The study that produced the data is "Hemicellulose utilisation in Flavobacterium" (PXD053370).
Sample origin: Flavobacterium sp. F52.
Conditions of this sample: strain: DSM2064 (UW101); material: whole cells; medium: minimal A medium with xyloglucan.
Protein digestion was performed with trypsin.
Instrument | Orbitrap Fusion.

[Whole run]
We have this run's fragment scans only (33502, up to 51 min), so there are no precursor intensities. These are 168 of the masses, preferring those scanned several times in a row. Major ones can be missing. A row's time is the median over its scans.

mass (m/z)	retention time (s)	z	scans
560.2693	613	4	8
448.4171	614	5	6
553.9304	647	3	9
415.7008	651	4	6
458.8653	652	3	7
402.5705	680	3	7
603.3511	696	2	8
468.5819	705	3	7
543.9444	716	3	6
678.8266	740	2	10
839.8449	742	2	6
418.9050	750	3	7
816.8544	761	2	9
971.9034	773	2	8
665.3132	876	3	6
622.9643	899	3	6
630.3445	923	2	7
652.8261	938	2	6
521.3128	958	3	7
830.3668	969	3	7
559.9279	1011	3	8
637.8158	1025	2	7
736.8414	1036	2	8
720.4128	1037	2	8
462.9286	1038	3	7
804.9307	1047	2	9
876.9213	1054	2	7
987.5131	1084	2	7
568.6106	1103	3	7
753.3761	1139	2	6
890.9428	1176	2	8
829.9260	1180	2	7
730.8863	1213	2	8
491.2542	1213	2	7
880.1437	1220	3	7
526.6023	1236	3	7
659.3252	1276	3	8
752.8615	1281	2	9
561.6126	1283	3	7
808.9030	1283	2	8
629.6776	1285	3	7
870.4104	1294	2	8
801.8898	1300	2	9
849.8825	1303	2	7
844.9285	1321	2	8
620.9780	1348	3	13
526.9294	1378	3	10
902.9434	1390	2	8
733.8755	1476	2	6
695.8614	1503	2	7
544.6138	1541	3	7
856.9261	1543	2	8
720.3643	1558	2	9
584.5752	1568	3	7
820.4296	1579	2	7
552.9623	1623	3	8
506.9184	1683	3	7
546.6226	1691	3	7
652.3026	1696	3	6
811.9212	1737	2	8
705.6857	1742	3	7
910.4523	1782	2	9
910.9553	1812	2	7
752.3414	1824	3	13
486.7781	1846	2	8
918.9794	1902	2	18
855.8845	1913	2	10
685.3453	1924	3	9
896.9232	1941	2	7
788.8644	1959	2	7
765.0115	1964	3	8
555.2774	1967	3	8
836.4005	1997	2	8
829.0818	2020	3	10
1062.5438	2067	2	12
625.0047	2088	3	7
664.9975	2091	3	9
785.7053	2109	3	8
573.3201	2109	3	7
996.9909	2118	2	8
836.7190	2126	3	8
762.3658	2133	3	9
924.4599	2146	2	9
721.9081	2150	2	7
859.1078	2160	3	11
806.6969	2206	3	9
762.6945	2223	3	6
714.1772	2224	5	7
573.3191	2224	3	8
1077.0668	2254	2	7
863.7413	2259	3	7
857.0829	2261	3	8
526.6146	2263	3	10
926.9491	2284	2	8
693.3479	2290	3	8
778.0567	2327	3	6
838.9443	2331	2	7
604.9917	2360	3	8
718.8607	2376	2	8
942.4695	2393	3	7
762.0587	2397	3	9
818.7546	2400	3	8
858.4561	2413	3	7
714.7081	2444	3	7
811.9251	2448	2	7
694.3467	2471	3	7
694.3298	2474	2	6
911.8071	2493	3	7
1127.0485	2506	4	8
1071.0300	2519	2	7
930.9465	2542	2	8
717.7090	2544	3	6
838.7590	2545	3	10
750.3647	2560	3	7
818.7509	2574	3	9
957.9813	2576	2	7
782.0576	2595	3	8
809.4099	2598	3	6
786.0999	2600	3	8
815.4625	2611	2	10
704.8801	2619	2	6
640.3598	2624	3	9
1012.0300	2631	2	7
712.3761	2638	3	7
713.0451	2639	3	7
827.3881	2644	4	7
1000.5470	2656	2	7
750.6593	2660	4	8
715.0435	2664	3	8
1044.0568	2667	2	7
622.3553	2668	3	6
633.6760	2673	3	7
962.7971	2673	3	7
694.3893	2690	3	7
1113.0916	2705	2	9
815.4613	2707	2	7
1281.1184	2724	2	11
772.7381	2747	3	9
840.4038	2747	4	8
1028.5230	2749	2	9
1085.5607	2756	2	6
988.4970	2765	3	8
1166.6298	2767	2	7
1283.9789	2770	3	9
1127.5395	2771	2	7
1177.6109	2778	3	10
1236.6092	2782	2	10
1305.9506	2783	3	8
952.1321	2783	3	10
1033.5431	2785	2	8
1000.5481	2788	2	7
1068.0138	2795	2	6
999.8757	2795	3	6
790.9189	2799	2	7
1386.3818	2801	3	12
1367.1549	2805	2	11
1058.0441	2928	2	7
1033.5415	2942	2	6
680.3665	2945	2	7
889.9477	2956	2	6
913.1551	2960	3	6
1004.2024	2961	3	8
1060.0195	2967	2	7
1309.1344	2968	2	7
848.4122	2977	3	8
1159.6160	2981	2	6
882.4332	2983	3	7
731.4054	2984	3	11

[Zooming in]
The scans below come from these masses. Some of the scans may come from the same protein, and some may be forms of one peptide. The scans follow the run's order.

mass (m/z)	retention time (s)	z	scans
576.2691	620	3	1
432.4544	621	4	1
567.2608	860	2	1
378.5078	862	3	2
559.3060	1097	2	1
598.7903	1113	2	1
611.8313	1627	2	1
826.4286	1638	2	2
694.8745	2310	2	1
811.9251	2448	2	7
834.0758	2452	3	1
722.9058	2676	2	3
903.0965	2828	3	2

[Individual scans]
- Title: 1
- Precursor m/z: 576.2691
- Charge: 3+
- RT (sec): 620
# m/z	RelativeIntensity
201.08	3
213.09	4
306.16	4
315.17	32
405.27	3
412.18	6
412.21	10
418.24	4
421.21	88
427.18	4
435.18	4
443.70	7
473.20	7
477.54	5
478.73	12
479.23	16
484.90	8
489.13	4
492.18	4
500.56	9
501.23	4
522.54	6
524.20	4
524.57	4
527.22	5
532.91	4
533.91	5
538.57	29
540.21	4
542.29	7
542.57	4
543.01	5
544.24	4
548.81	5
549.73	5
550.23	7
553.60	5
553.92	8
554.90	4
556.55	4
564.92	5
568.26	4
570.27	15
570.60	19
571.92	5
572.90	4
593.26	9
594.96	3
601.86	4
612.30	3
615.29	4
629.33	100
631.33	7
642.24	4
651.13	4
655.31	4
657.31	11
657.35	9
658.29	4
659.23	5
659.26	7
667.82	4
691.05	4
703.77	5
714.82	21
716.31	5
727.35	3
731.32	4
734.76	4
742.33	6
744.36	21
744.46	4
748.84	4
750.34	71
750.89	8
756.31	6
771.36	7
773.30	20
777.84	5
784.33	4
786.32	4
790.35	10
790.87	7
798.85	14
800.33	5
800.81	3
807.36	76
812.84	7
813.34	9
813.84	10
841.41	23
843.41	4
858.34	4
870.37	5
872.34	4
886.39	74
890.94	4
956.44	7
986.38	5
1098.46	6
Shortlist:
1. INADKNDDPDPNRDK - very strong, 99%
Peak identities: 629.33 is y5, 421.21 is y7++, 807.36 is y14++, 886.39 is b8, 750.34 is y13++, 315.17 is y5++, 538.57 is y14+++, 841.41 is y7, 744.36 is y6, 714.82 is y12++, 570.60 is prec-NH3+++, 570.27 is prec-H2O+++, 798.85 is y14-NH3++, 478.73 is y8++, 657.31 is y11++, 412.21 is y7-H2O++, 500.56 is y13+++, 593.26 is y10++, 542.29 is b5, 956.44 is y8, 771.36 is b7, 443.70 is b8++, 473.20 is int(DKND), 1098.46 is b10, 549.73 is b10++, 306.16 is y5-H2O++, 418.24 is y3, 435.18 is b8-NH3++, 612.30 is y5-NH3, 727.35 is y6-NH3

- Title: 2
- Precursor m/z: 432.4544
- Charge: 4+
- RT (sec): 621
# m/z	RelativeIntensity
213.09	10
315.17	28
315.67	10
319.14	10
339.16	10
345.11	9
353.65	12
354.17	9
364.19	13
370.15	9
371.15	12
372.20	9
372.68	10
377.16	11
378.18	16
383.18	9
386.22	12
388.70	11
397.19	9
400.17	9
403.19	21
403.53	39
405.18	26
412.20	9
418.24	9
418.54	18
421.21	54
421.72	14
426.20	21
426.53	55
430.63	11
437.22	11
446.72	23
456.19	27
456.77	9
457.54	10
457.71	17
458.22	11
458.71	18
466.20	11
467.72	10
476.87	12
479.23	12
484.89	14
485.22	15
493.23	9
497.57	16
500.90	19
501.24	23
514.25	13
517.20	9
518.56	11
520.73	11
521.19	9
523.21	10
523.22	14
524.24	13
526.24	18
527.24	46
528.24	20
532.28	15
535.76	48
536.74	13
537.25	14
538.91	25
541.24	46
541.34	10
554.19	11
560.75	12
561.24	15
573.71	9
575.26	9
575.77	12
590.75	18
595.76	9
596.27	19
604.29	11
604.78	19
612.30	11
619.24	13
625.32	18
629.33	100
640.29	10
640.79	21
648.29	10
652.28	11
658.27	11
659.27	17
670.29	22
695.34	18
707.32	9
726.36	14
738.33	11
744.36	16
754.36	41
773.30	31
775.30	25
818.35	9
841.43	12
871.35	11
The same neutral mass as scan 1, in a different charge state and at about the same time. Recurring here: scan 1's y3, y5, y5++, y6, y7 and y7++.
Shortlist:
1. INADKNDDPDPNRDK - strong, 90%
Peak identities: 629.33 is y5, 421.21 is y7++, 527.24 is y9-H2O++, 315.17 is y5++, 744.36 is y6, 532.28 is y4, 726.36 is y6-H2O, 841.43 is y7, 612.30 is y5-NH3, 372.68 is y6++, 418.24 is y3, 412.20 is y7-H2O++

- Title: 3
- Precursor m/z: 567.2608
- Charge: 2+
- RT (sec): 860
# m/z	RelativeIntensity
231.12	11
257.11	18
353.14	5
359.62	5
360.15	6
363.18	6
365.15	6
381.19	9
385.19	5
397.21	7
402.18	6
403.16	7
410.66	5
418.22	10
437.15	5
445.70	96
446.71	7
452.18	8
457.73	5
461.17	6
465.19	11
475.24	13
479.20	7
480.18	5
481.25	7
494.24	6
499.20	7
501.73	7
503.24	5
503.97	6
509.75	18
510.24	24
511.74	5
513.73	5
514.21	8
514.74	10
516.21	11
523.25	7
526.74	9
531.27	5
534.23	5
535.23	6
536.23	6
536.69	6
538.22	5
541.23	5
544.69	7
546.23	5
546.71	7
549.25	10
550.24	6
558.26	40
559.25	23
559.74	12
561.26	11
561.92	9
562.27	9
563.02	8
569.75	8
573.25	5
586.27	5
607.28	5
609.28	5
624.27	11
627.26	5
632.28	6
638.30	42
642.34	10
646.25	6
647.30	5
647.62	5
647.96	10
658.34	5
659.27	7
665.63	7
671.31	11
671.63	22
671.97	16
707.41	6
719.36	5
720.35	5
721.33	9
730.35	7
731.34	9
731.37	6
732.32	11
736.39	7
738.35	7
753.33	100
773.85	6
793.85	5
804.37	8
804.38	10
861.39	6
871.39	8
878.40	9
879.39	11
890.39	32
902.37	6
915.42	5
Shortlist:
1. DKHDYGWGR - very strong, 99%
Peak identities: 753.33 is y6, 445.70 is y7++, 638.30 is y5, 558.26 is prec-H2O++, 890.39 is y7, 509.75 is y8++, 475.24 is y4, 418.22 is y3, 381.19 is b3, 659.27 is b5, 363.18 is b3-H2O, 902.37 is b7

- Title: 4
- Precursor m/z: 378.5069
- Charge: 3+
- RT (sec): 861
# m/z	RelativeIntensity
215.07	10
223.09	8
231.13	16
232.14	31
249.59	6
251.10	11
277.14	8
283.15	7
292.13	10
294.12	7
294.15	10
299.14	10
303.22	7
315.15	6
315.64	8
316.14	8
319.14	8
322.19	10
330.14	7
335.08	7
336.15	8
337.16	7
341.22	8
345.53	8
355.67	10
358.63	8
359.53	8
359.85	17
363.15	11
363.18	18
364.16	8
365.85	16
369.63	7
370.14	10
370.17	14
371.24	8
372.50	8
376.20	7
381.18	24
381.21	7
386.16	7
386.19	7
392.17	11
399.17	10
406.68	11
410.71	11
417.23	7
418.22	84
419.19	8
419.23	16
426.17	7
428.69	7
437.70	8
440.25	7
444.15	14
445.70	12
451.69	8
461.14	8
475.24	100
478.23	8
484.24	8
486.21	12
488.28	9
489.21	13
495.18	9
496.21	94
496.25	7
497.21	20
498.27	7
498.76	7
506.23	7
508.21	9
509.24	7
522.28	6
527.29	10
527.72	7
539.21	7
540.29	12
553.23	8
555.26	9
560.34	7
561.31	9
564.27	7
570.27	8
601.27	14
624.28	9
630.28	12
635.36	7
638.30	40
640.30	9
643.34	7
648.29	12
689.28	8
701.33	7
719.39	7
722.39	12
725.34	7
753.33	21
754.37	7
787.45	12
Same neutral mass as scan 3, at another charge and at about the same time. Recurring here: scan 3's b3, y3, y4, y5, y6 and y7++.
Shortlist:
1. DKHDYGWGR - very strong, 99%
Peak identities: 475.24 is y4, 496.21 is b4, 418.22 is y3, 638.30 is y5, 232.14 is y2, 381.18 is b3, 753.33 is y6, 363.18 is b3-H2O, 445.70 is y7++, 364.16 is b3-NH3, 372.50 is prec-H2O+++, 451.69 is b7++, 330.14 is b5++

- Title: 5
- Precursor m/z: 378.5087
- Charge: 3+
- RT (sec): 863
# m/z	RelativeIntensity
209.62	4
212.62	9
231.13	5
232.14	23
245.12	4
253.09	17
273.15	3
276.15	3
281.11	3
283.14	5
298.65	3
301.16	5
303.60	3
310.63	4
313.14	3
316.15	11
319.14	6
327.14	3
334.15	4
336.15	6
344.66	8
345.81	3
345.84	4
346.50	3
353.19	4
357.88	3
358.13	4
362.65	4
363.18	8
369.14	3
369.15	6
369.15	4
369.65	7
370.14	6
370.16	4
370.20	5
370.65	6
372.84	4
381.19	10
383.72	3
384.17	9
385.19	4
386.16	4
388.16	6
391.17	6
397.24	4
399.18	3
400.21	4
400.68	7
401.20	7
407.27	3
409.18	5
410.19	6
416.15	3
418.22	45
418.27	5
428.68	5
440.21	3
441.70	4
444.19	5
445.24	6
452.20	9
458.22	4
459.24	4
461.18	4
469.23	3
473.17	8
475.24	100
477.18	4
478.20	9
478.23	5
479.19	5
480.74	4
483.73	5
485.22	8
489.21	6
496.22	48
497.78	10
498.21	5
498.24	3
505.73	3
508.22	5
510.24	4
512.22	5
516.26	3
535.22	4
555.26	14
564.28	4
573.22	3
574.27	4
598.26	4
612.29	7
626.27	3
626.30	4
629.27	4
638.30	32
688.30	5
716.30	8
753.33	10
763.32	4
Same neutral mass as scan 3, in a different charge state and at about the same time. Shared peaks include scan 3's b3, y3, y4, y5 and y6.
Shortlist:
1. DKHDYGWGR - very strong, 99%
Peak identities: 475.24 is y4, 496.22 is b4, 418.22 is y3, 638.30 is y5, 232.14 is y2, 253.09 is int(HD), 753.33 is y6, 381.19 is b3, 478.20 is b4-H2O, 363.18 is b3-H2O, 716.30 is b6, 401.20 is y3-NH3, 479.19 is b4-NH3, 458.22 is y4-NH3, 372.84 is prec-NH3+++, 209.62 is y3++, 353.19 is a3, 400.21 is y3-H2O, 416.15 is int(HDY)

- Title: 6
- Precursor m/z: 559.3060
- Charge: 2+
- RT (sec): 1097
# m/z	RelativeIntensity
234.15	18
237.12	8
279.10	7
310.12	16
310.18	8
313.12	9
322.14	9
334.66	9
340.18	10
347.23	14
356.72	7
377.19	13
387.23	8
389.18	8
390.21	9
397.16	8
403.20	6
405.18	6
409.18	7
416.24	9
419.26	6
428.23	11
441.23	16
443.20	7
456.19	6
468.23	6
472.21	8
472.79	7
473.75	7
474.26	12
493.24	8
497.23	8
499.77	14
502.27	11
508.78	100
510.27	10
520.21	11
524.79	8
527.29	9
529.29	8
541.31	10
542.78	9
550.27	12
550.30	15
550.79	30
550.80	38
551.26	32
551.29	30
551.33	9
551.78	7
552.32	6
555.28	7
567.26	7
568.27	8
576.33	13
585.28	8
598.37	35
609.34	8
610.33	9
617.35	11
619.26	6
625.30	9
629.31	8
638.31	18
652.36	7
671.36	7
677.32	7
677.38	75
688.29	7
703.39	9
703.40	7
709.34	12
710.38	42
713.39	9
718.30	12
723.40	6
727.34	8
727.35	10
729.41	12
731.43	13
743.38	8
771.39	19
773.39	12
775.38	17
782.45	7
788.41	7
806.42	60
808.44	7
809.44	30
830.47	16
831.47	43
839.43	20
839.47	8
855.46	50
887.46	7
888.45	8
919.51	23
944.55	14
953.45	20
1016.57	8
Shortlist:
1. TPLETSAAISK - very strong, 99%
Peak identities: 508.78 is y10++, 677.38 is y7, 806.42 is y8, 550.80 is prec-NH3++, 919.51 is y9, 771.39 is b8, 441.23 is b4, 550.30 is prec-H2O++, 347.23 is y3, 499.77 is y10-H2O++, 576.33 is y6, 340.18 is int(PLE), 629.31 is b6, 1016.57 is y10, 788.41 is y8-H2O

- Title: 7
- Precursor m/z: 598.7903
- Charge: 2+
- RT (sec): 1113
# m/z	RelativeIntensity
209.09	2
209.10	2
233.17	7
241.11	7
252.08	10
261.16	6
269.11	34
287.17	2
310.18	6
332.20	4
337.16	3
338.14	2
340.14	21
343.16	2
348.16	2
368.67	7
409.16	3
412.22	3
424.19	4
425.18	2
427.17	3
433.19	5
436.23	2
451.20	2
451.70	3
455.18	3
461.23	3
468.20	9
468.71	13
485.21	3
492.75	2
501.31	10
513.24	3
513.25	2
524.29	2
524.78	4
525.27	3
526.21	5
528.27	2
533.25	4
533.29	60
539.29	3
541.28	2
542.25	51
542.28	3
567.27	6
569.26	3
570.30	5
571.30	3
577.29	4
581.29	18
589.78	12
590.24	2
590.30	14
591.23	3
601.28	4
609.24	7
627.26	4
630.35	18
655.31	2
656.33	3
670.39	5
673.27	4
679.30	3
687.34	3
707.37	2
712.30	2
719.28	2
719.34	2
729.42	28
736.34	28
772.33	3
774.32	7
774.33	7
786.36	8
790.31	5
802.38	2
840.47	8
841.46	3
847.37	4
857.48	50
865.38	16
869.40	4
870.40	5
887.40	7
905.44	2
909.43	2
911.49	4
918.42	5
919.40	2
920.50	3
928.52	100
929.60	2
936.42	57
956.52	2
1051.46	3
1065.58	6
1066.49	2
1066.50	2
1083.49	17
Shortlist:
1. IFAEHGMTYK - very strong, 99%
Peak identities: 936.42 is y8, 542.25 is y9++, 736.34 is y6, 1083.49 is y9, 865.38 is y7, 468.71 is y8++, 589.78 is prec-H2O++, 786.36 is b7, 233.17 is a2, 368.67 is y6++, 887.40 is b8, 261.16 is b2, 310.18 is y2, 918.42 is y8-H2O, 433.19 is y7++, 424.19 is y7-H2O++, 869.40 is b8-H2O, 847.37 is y7-H2O, 533.25 is y9-H2O++, 332.20 is b3, 485.21 is int(FAEH), 427.17 is int(HGMT), 461.23 is b4, 338.14 is int(AEH), 655.31 is b6, 919.40 is y8-NH3
Looks chimeric with: MHAQVENVLR (2+, m/z 598.81): 269.11 is b2, 340.14 is b3, 468.20 is b4, 501.31 is y4, 567.27 is b5, 630.35 is y5, 729.42 is y6, 857.48 is y7, 909.43 is b8, 928.52 is y8, 1065.58 is y9

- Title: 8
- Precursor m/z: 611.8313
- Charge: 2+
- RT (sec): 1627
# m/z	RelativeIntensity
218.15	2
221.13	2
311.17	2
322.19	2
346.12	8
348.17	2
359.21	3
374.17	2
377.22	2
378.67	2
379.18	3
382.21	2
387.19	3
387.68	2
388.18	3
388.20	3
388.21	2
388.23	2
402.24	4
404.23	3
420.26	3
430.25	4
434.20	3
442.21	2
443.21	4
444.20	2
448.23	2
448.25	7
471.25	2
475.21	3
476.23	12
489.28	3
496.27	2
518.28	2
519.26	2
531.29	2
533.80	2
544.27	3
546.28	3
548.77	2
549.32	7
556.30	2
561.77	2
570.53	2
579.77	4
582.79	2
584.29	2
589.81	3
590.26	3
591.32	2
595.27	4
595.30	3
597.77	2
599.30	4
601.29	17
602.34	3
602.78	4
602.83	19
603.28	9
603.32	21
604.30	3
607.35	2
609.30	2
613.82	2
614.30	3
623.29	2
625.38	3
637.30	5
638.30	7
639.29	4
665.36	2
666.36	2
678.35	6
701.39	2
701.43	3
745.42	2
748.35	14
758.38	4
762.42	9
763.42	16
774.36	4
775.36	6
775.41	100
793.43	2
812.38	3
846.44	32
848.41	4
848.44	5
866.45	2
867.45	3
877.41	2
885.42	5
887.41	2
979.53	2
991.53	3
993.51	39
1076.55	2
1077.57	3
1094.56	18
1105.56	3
Shortlist:
1. KTFAPEFLNR - very strong, 99%
Peak identities: 775.41 is y6, 993.51 is y8, 846.44 is y7, 603.32 is prec-NH3++, 602.83 is prec-H2O++, 1094.56 is y9, 448.25 is b4, 549.32 is y4, 678.35 is y5, 430.25 is b4-H2O, 758.38 is y6-NH3, 402.24 is y3, 420.26 is a4, 359.21 is b3-H2O, 388.21 is y6++, 377.22 is b3, 374.17 is int(PEF), 1076.55 is y9-H2O

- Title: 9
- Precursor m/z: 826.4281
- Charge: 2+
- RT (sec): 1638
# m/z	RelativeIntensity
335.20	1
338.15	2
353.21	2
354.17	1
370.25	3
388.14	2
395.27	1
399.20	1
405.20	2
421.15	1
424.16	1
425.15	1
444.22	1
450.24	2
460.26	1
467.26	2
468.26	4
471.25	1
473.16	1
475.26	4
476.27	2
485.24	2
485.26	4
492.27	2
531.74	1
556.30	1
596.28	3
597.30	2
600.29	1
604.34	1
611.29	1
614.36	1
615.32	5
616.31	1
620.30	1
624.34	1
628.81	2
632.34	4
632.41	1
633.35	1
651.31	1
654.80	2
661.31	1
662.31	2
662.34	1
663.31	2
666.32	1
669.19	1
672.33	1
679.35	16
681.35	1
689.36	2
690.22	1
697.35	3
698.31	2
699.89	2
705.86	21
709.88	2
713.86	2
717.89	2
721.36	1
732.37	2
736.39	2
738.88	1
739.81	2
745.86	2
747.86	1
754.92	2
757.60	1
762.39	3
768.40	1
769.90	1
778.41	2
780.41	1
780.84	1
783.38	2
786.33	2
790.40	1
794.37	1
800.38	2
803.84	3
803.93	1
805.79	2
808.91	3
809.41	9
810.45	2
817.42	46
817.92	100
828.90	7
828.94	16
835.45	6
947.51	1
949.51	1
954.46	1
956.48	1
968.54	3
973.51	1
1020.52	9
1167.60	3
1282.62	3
Shortlist:
1. QLKDFGQGVGFGTAAR - very strong, 99%
Peak identities: 817.92 is prec-NH3++, 817.42 is b7, 705.86 is y14++, 679.35 is y7, 1020.52 is y11, 835.45 is y9, 615.32 is b5-NH3, 475.26 is y5, 632.34 is b5, 485.26 is b4, 1167.60 is y12, 762.39 is y15++, 370.25 is b3, 1282.62 is y13, 697.35 is y14-NH3++, 467.26 is b4-H2O, 662.31 is y7-NH3, 800.38 is b7-NH3, 778.41 is y8, 689.36 is b6, 956.48 is b9-NH3, 672.33 is b6-NH3, 973.51 is b9, 604.34 is a5

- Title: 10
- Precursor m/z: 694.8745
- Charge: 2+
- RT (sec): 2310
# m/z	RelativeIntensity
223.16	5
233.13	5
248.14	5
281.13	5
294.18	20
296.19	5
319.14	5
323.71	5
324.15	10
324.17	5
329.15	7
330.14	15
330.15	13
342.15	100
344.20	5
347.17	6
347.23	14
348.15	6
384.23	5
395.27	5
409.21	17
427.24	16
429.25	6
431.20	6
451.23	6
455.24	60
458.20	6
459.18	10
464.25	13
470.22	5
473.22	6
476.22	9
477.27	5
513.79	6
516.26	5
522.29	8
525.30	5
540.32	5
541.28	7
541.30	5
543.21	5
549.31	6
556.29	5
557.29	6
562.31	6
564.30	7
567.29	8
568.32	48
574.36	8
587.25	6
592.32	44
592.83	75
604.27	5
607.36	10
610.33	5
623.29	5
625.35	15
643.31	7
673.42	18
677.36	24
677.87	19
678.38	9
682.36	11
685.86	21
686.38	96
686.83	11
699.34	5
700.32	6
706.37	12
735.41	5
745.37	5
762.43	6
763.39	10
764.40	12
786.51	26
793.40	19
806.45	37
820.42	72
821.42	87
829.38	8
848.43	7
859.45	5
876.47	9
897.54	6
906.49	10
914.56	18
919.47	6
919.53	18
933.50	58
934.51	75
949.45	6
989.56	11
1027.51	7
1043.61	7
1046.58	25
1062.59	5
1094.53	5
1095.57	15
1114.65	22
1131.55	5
Shortlist: unassigned
Some peaks fit a peptide that may have been co-isolated: GFHILGGPSLDFK (2+, m/z 694.37): 294.18 is y2, 342.15 is b3, 409.21 is y3, 455.24 is b4, 522.29 is y4, 568.32 is b5, 625.35 is b6, 706.37 is y6, 820.42 is y8, 933.50 is y9, 1046.58 is y10

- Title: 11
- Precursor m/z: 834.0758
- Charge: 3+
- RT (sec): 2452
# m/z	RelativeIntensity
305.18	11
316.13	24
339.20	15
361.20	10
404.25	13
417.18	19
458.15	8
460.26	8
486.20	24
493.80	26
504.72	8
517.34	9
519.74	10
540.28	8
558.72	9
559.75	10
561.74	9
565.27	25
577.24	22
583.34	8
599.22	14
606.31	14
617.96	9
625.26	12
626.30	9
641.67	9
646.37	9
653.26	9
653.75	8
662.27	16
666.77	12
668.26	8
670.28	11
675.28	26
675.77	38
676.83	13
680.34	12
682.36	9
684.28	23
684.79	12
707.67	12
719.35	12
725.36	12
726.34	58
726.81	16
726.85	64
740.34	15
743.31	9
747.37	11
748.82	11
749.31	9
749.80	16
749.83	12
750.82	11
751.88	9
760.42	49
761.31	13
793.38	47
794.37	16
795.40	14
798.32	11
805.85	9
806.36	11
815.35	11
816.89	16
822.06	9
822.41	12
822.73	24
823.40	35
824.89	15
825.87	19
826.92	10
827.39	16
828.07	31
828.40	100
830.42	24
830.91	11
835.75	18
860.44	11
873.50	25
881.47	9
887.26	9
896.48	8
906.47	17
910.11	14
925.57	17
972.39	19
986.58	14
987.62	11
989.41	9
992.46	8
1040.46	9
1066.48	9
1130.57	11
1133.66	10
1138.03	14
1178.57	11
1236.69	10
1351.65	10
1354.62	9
Shortlist:
1. QSDSGKEQEYNTFLLNELVSAK - strong, 90%
Peak identities: 828.40 is prec-NH3+++, 760.42 is y7, 675.77 is b12-NH3++, 828.07 is prec-H2O+++, 493.80 is y9++, 675.28 is b12-H2O++, 873.50 is y8, 486.20 is b9-H2O++, 684.28 is b12++, 972.39 is b9-NH3, 749.80 is b13-NH3++ isotope, 986.58 is y9, 404.25 is y4, 625.26 is b11-NH3++, 305.18 is y3, 806.36 is b14-NH3++ isotope, 748.82 is b13-H2O++, 1133.66 is y10, 517.34 is y5, 749.31 is b13-NH3++, 646.37 is y6, 805.85 is b14-NH3++, 989.41 is b9, 1040.46 is b18-NH3++, 458.15 is b5-NH3, 992.46 is b17++
Looks chimeric with: WETSEQIDLGFDAR (2+, m/z 833.88): 417.18 is b3, 761.31 is b6, 793.38 is y7, 906.47 is y8, 1351.65 is y12

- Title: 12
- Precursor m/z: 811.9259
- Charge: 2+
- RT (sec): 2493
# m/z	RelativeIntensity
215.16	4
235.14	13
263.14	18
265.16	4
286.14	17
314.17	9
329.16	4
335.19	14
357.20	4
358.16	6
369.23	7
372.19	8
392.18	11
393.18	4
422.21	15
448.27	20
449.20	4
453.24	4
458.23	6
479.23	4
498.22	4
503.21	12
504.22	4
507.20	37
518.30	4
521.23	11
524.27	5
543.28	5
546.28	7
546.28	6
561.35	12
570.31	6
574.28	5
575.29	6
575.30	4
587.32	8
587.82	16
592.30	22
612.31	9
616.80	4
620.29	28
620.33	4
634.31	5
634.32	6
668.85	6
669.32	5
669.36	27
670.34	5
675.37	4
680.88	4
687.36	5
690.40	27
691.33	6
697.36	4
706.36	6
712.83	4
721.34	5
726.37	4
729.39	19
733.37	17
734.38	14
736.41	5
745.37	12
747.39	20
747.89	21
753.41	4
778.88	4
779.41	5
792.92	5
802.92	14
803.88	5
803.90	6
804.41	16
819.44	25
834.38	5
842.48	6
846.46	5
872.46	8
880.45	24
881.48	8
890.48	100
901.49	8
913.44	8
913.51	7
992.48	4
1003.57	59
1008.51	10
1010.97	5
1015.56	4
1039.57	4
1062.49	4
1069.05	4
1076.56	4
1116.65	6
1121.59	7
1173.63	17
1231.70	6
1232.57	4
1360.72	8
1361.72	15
Shortlist:
1. YVEDLLAEEIITSK - very strong, 99%
Peak identities: 890.48 is y8, 1003.57 is y9, 507.20 is b4, 620.29 is b5, 690.40 is y6, 819.44 is y7, 592.30 is a5, 448.27 is y4, 263.14 is b2, 733.37 is b6, 804.41 is b7, 802.92 is prec-H2O++, 335.19 is y3, 235.14 is a2, 561.35 is y5, 392.18 is b3, 1360.72 is y12, 872.46 is y8-H2O, 358.16 is int(EDL), 1231.70 is y11, 1116.65 is y10, 1062.49 is b9
Looks chimeric with: MPGAFIQPNFEFVK (2+, m/z 812.91): 504.22 is b5, 669.36 is y5, 745.37 is b7, 880.45 is y7, 1008.51 is y8, 1121.59 is y9, 1232.57 is b11

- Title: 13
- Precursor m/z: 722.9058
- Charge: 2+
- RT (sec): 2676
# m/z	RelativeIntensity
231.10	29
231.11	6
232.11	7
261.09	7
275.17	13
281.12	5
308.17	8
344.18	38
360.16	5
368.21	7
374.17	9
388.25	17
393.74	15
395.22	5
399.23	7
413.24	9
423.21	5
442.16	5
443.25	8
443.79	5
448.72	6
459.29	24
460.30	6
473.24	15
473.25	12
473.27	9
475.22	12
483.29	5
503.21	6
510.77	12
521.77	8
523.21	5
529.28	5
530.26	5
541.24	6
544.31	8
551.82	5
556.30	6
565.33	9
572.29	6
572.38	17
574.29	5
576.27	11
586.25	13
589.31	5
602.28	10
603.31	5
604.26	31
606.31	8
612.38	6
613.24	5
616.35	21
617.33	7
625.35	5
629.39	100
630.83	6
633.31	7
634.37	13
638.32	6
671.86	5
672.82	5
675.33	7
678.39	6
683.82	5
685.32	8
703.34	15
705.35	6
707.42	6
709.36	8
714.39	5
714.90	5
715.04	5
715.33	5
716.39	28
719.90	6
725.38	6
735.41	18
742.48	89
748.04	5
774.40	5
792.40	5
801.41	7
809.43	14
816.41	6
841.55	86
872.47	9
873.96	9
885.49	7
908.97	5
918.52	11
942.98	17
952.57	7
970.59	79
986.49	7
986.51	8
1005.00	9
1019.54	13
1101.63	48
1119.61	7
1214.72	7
Shortlist:
1. TELMEVIGLALQK - very strong, 99%
Peak identities: 629.39 is y6, 742.48 is y7, 841.55 is y8, 970.59 is y9, 1101.63 is y10, 344.18 is b3, 604.26 is b5, 231.10 is b2, 459.29 is y4, 572.38 is y5, 388.25 is y3, 703.34 is b6, 275.17 is y2, 586.25 is b5-H2O, 475.22 is b4, 576.27 is a5, 374.17 is int(ELM), 986.51 is b9, 685.32 is b6-H2O, 1214.72 is y11, 261.09 is int(ME), 675.33 is a6, 952.57 is y9-H2O, 816.41 is b7, 503.21 is int(ELME), 612.38 is y6-NH3, 714.39 is prec-NH3++

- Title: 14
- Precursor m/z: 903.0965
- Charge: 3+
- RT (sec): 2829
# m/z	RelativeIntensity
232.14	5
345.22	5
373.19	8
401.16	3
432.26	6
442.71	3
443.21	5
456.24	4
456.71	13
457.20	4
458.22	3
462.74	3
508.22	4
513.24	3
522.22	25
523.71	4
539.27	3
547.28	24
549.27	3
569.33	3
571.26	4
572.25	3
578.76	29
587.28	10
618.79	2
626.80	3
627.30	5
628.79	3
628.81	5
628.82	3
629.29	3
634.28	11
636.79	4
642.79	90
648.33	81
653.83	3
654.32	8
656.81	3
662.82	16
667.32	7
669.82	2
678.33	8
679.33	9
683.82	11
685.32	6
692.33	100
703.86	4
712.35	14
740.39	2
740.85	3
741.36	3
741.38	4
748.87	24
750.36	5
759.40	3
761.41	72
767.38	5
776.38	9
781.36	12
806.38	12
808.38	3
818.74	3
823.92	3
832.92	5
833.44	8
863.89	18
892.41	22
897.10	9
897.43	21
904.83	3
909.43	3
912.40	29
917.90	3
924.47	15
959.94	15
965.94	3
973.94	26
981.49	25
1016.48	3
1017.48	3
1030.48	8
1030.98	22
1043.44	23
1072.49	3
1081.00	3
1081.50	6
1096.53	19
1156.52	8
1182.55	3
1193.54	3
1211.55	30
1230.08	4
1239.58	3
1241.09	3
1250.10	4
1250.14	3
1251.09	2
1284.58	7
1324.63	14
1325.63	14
Shortlist:
1. AHPDVFNMMLQVLDDGYLTDSLGR - very strong, 99%
Peak identities: 692.33 is b12++, 642.79 is b11++, 648.33 is y6, 761.41 is y7, 1211.55 is y11, 912.40 is b8, 578.76 is b10++, 973.94 is b17++, 981.49 is y9, 522.22 is b9++, 547.28 is y5, 748.87 is b13++, 1043.44 is b9, 892.41 is b16++, 897.43 is prec-NH3+++, 1096.53 is y10, 863.89 is b15++, 662.82 is y12++, 924.47 is y8, 712.35 is y13++, 1325.63 is y12 isotope, 1324.63 is y12, 456.71 is b8++, 781.36 is b7, 806.38 is b14++, 683.82 is b12-NH3++, 634.28 is b11-NH3++, 897.10 is prec-H2O+++, 776.38 is y14++, 1156.52 is b10, 1030.48 is b18++, 1284.58 is b11, 667.32 is b6, 1081.50 is b19++ isotope, 432.26 is y4, 443.21 is int(VLDD), 232.14 is y2, 767.38 is y14-H2O++, 832.92 is y15++, 345.22 is y3, 456.24 is int(QVLD), 1250.10 is y22++, 1072.49 is b19-NH3++, 1081.00 is b19++, 823.92 is y15-H2O++, 1241.09 is y22-H2O++, 401.16 is int(LDDG), 1193.54 is y11-H2O, 462.74 is y8++

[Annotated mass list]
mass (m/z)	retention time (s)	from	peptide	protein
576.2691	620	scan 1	INADKNDDPDPNRDK	-
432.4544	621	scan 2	INADKNDDPDPNRDK	-
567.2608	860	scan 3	DKHDYGWGR	-
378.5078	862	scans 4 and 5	DKHDYGWGR	-
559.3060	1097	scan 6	TPLETSAAISK	-
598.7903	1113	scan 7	IFAEHGMTYK	-
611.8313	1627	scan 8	KTFAPEFLNR	clpC
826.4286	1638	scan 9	QLKDFGQGVGFGTAAR	clpC
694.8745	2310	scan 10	unassigned	-
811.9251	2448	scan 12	YVEDLLAEEIITSK	clpC
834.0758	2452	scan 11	QSDSGKEQEYNTFLLNELVSAK	-
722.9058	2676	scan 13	TELMEVIGLALQK	-
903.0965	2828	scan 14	AHPDVFNMMLQVLDDGYLTDSLGR	clpC

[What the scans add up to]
- Scans 8, 9, 12 and 14: 4 peptides of ATP-dependent Clp protease ATP-binding subunit ClpC (clpC, A0AAC9CY99, Flavobacterium anhuiense). These scans cover residues 652-675, 694-709, 727-736 and 804-817 of its 848 residues.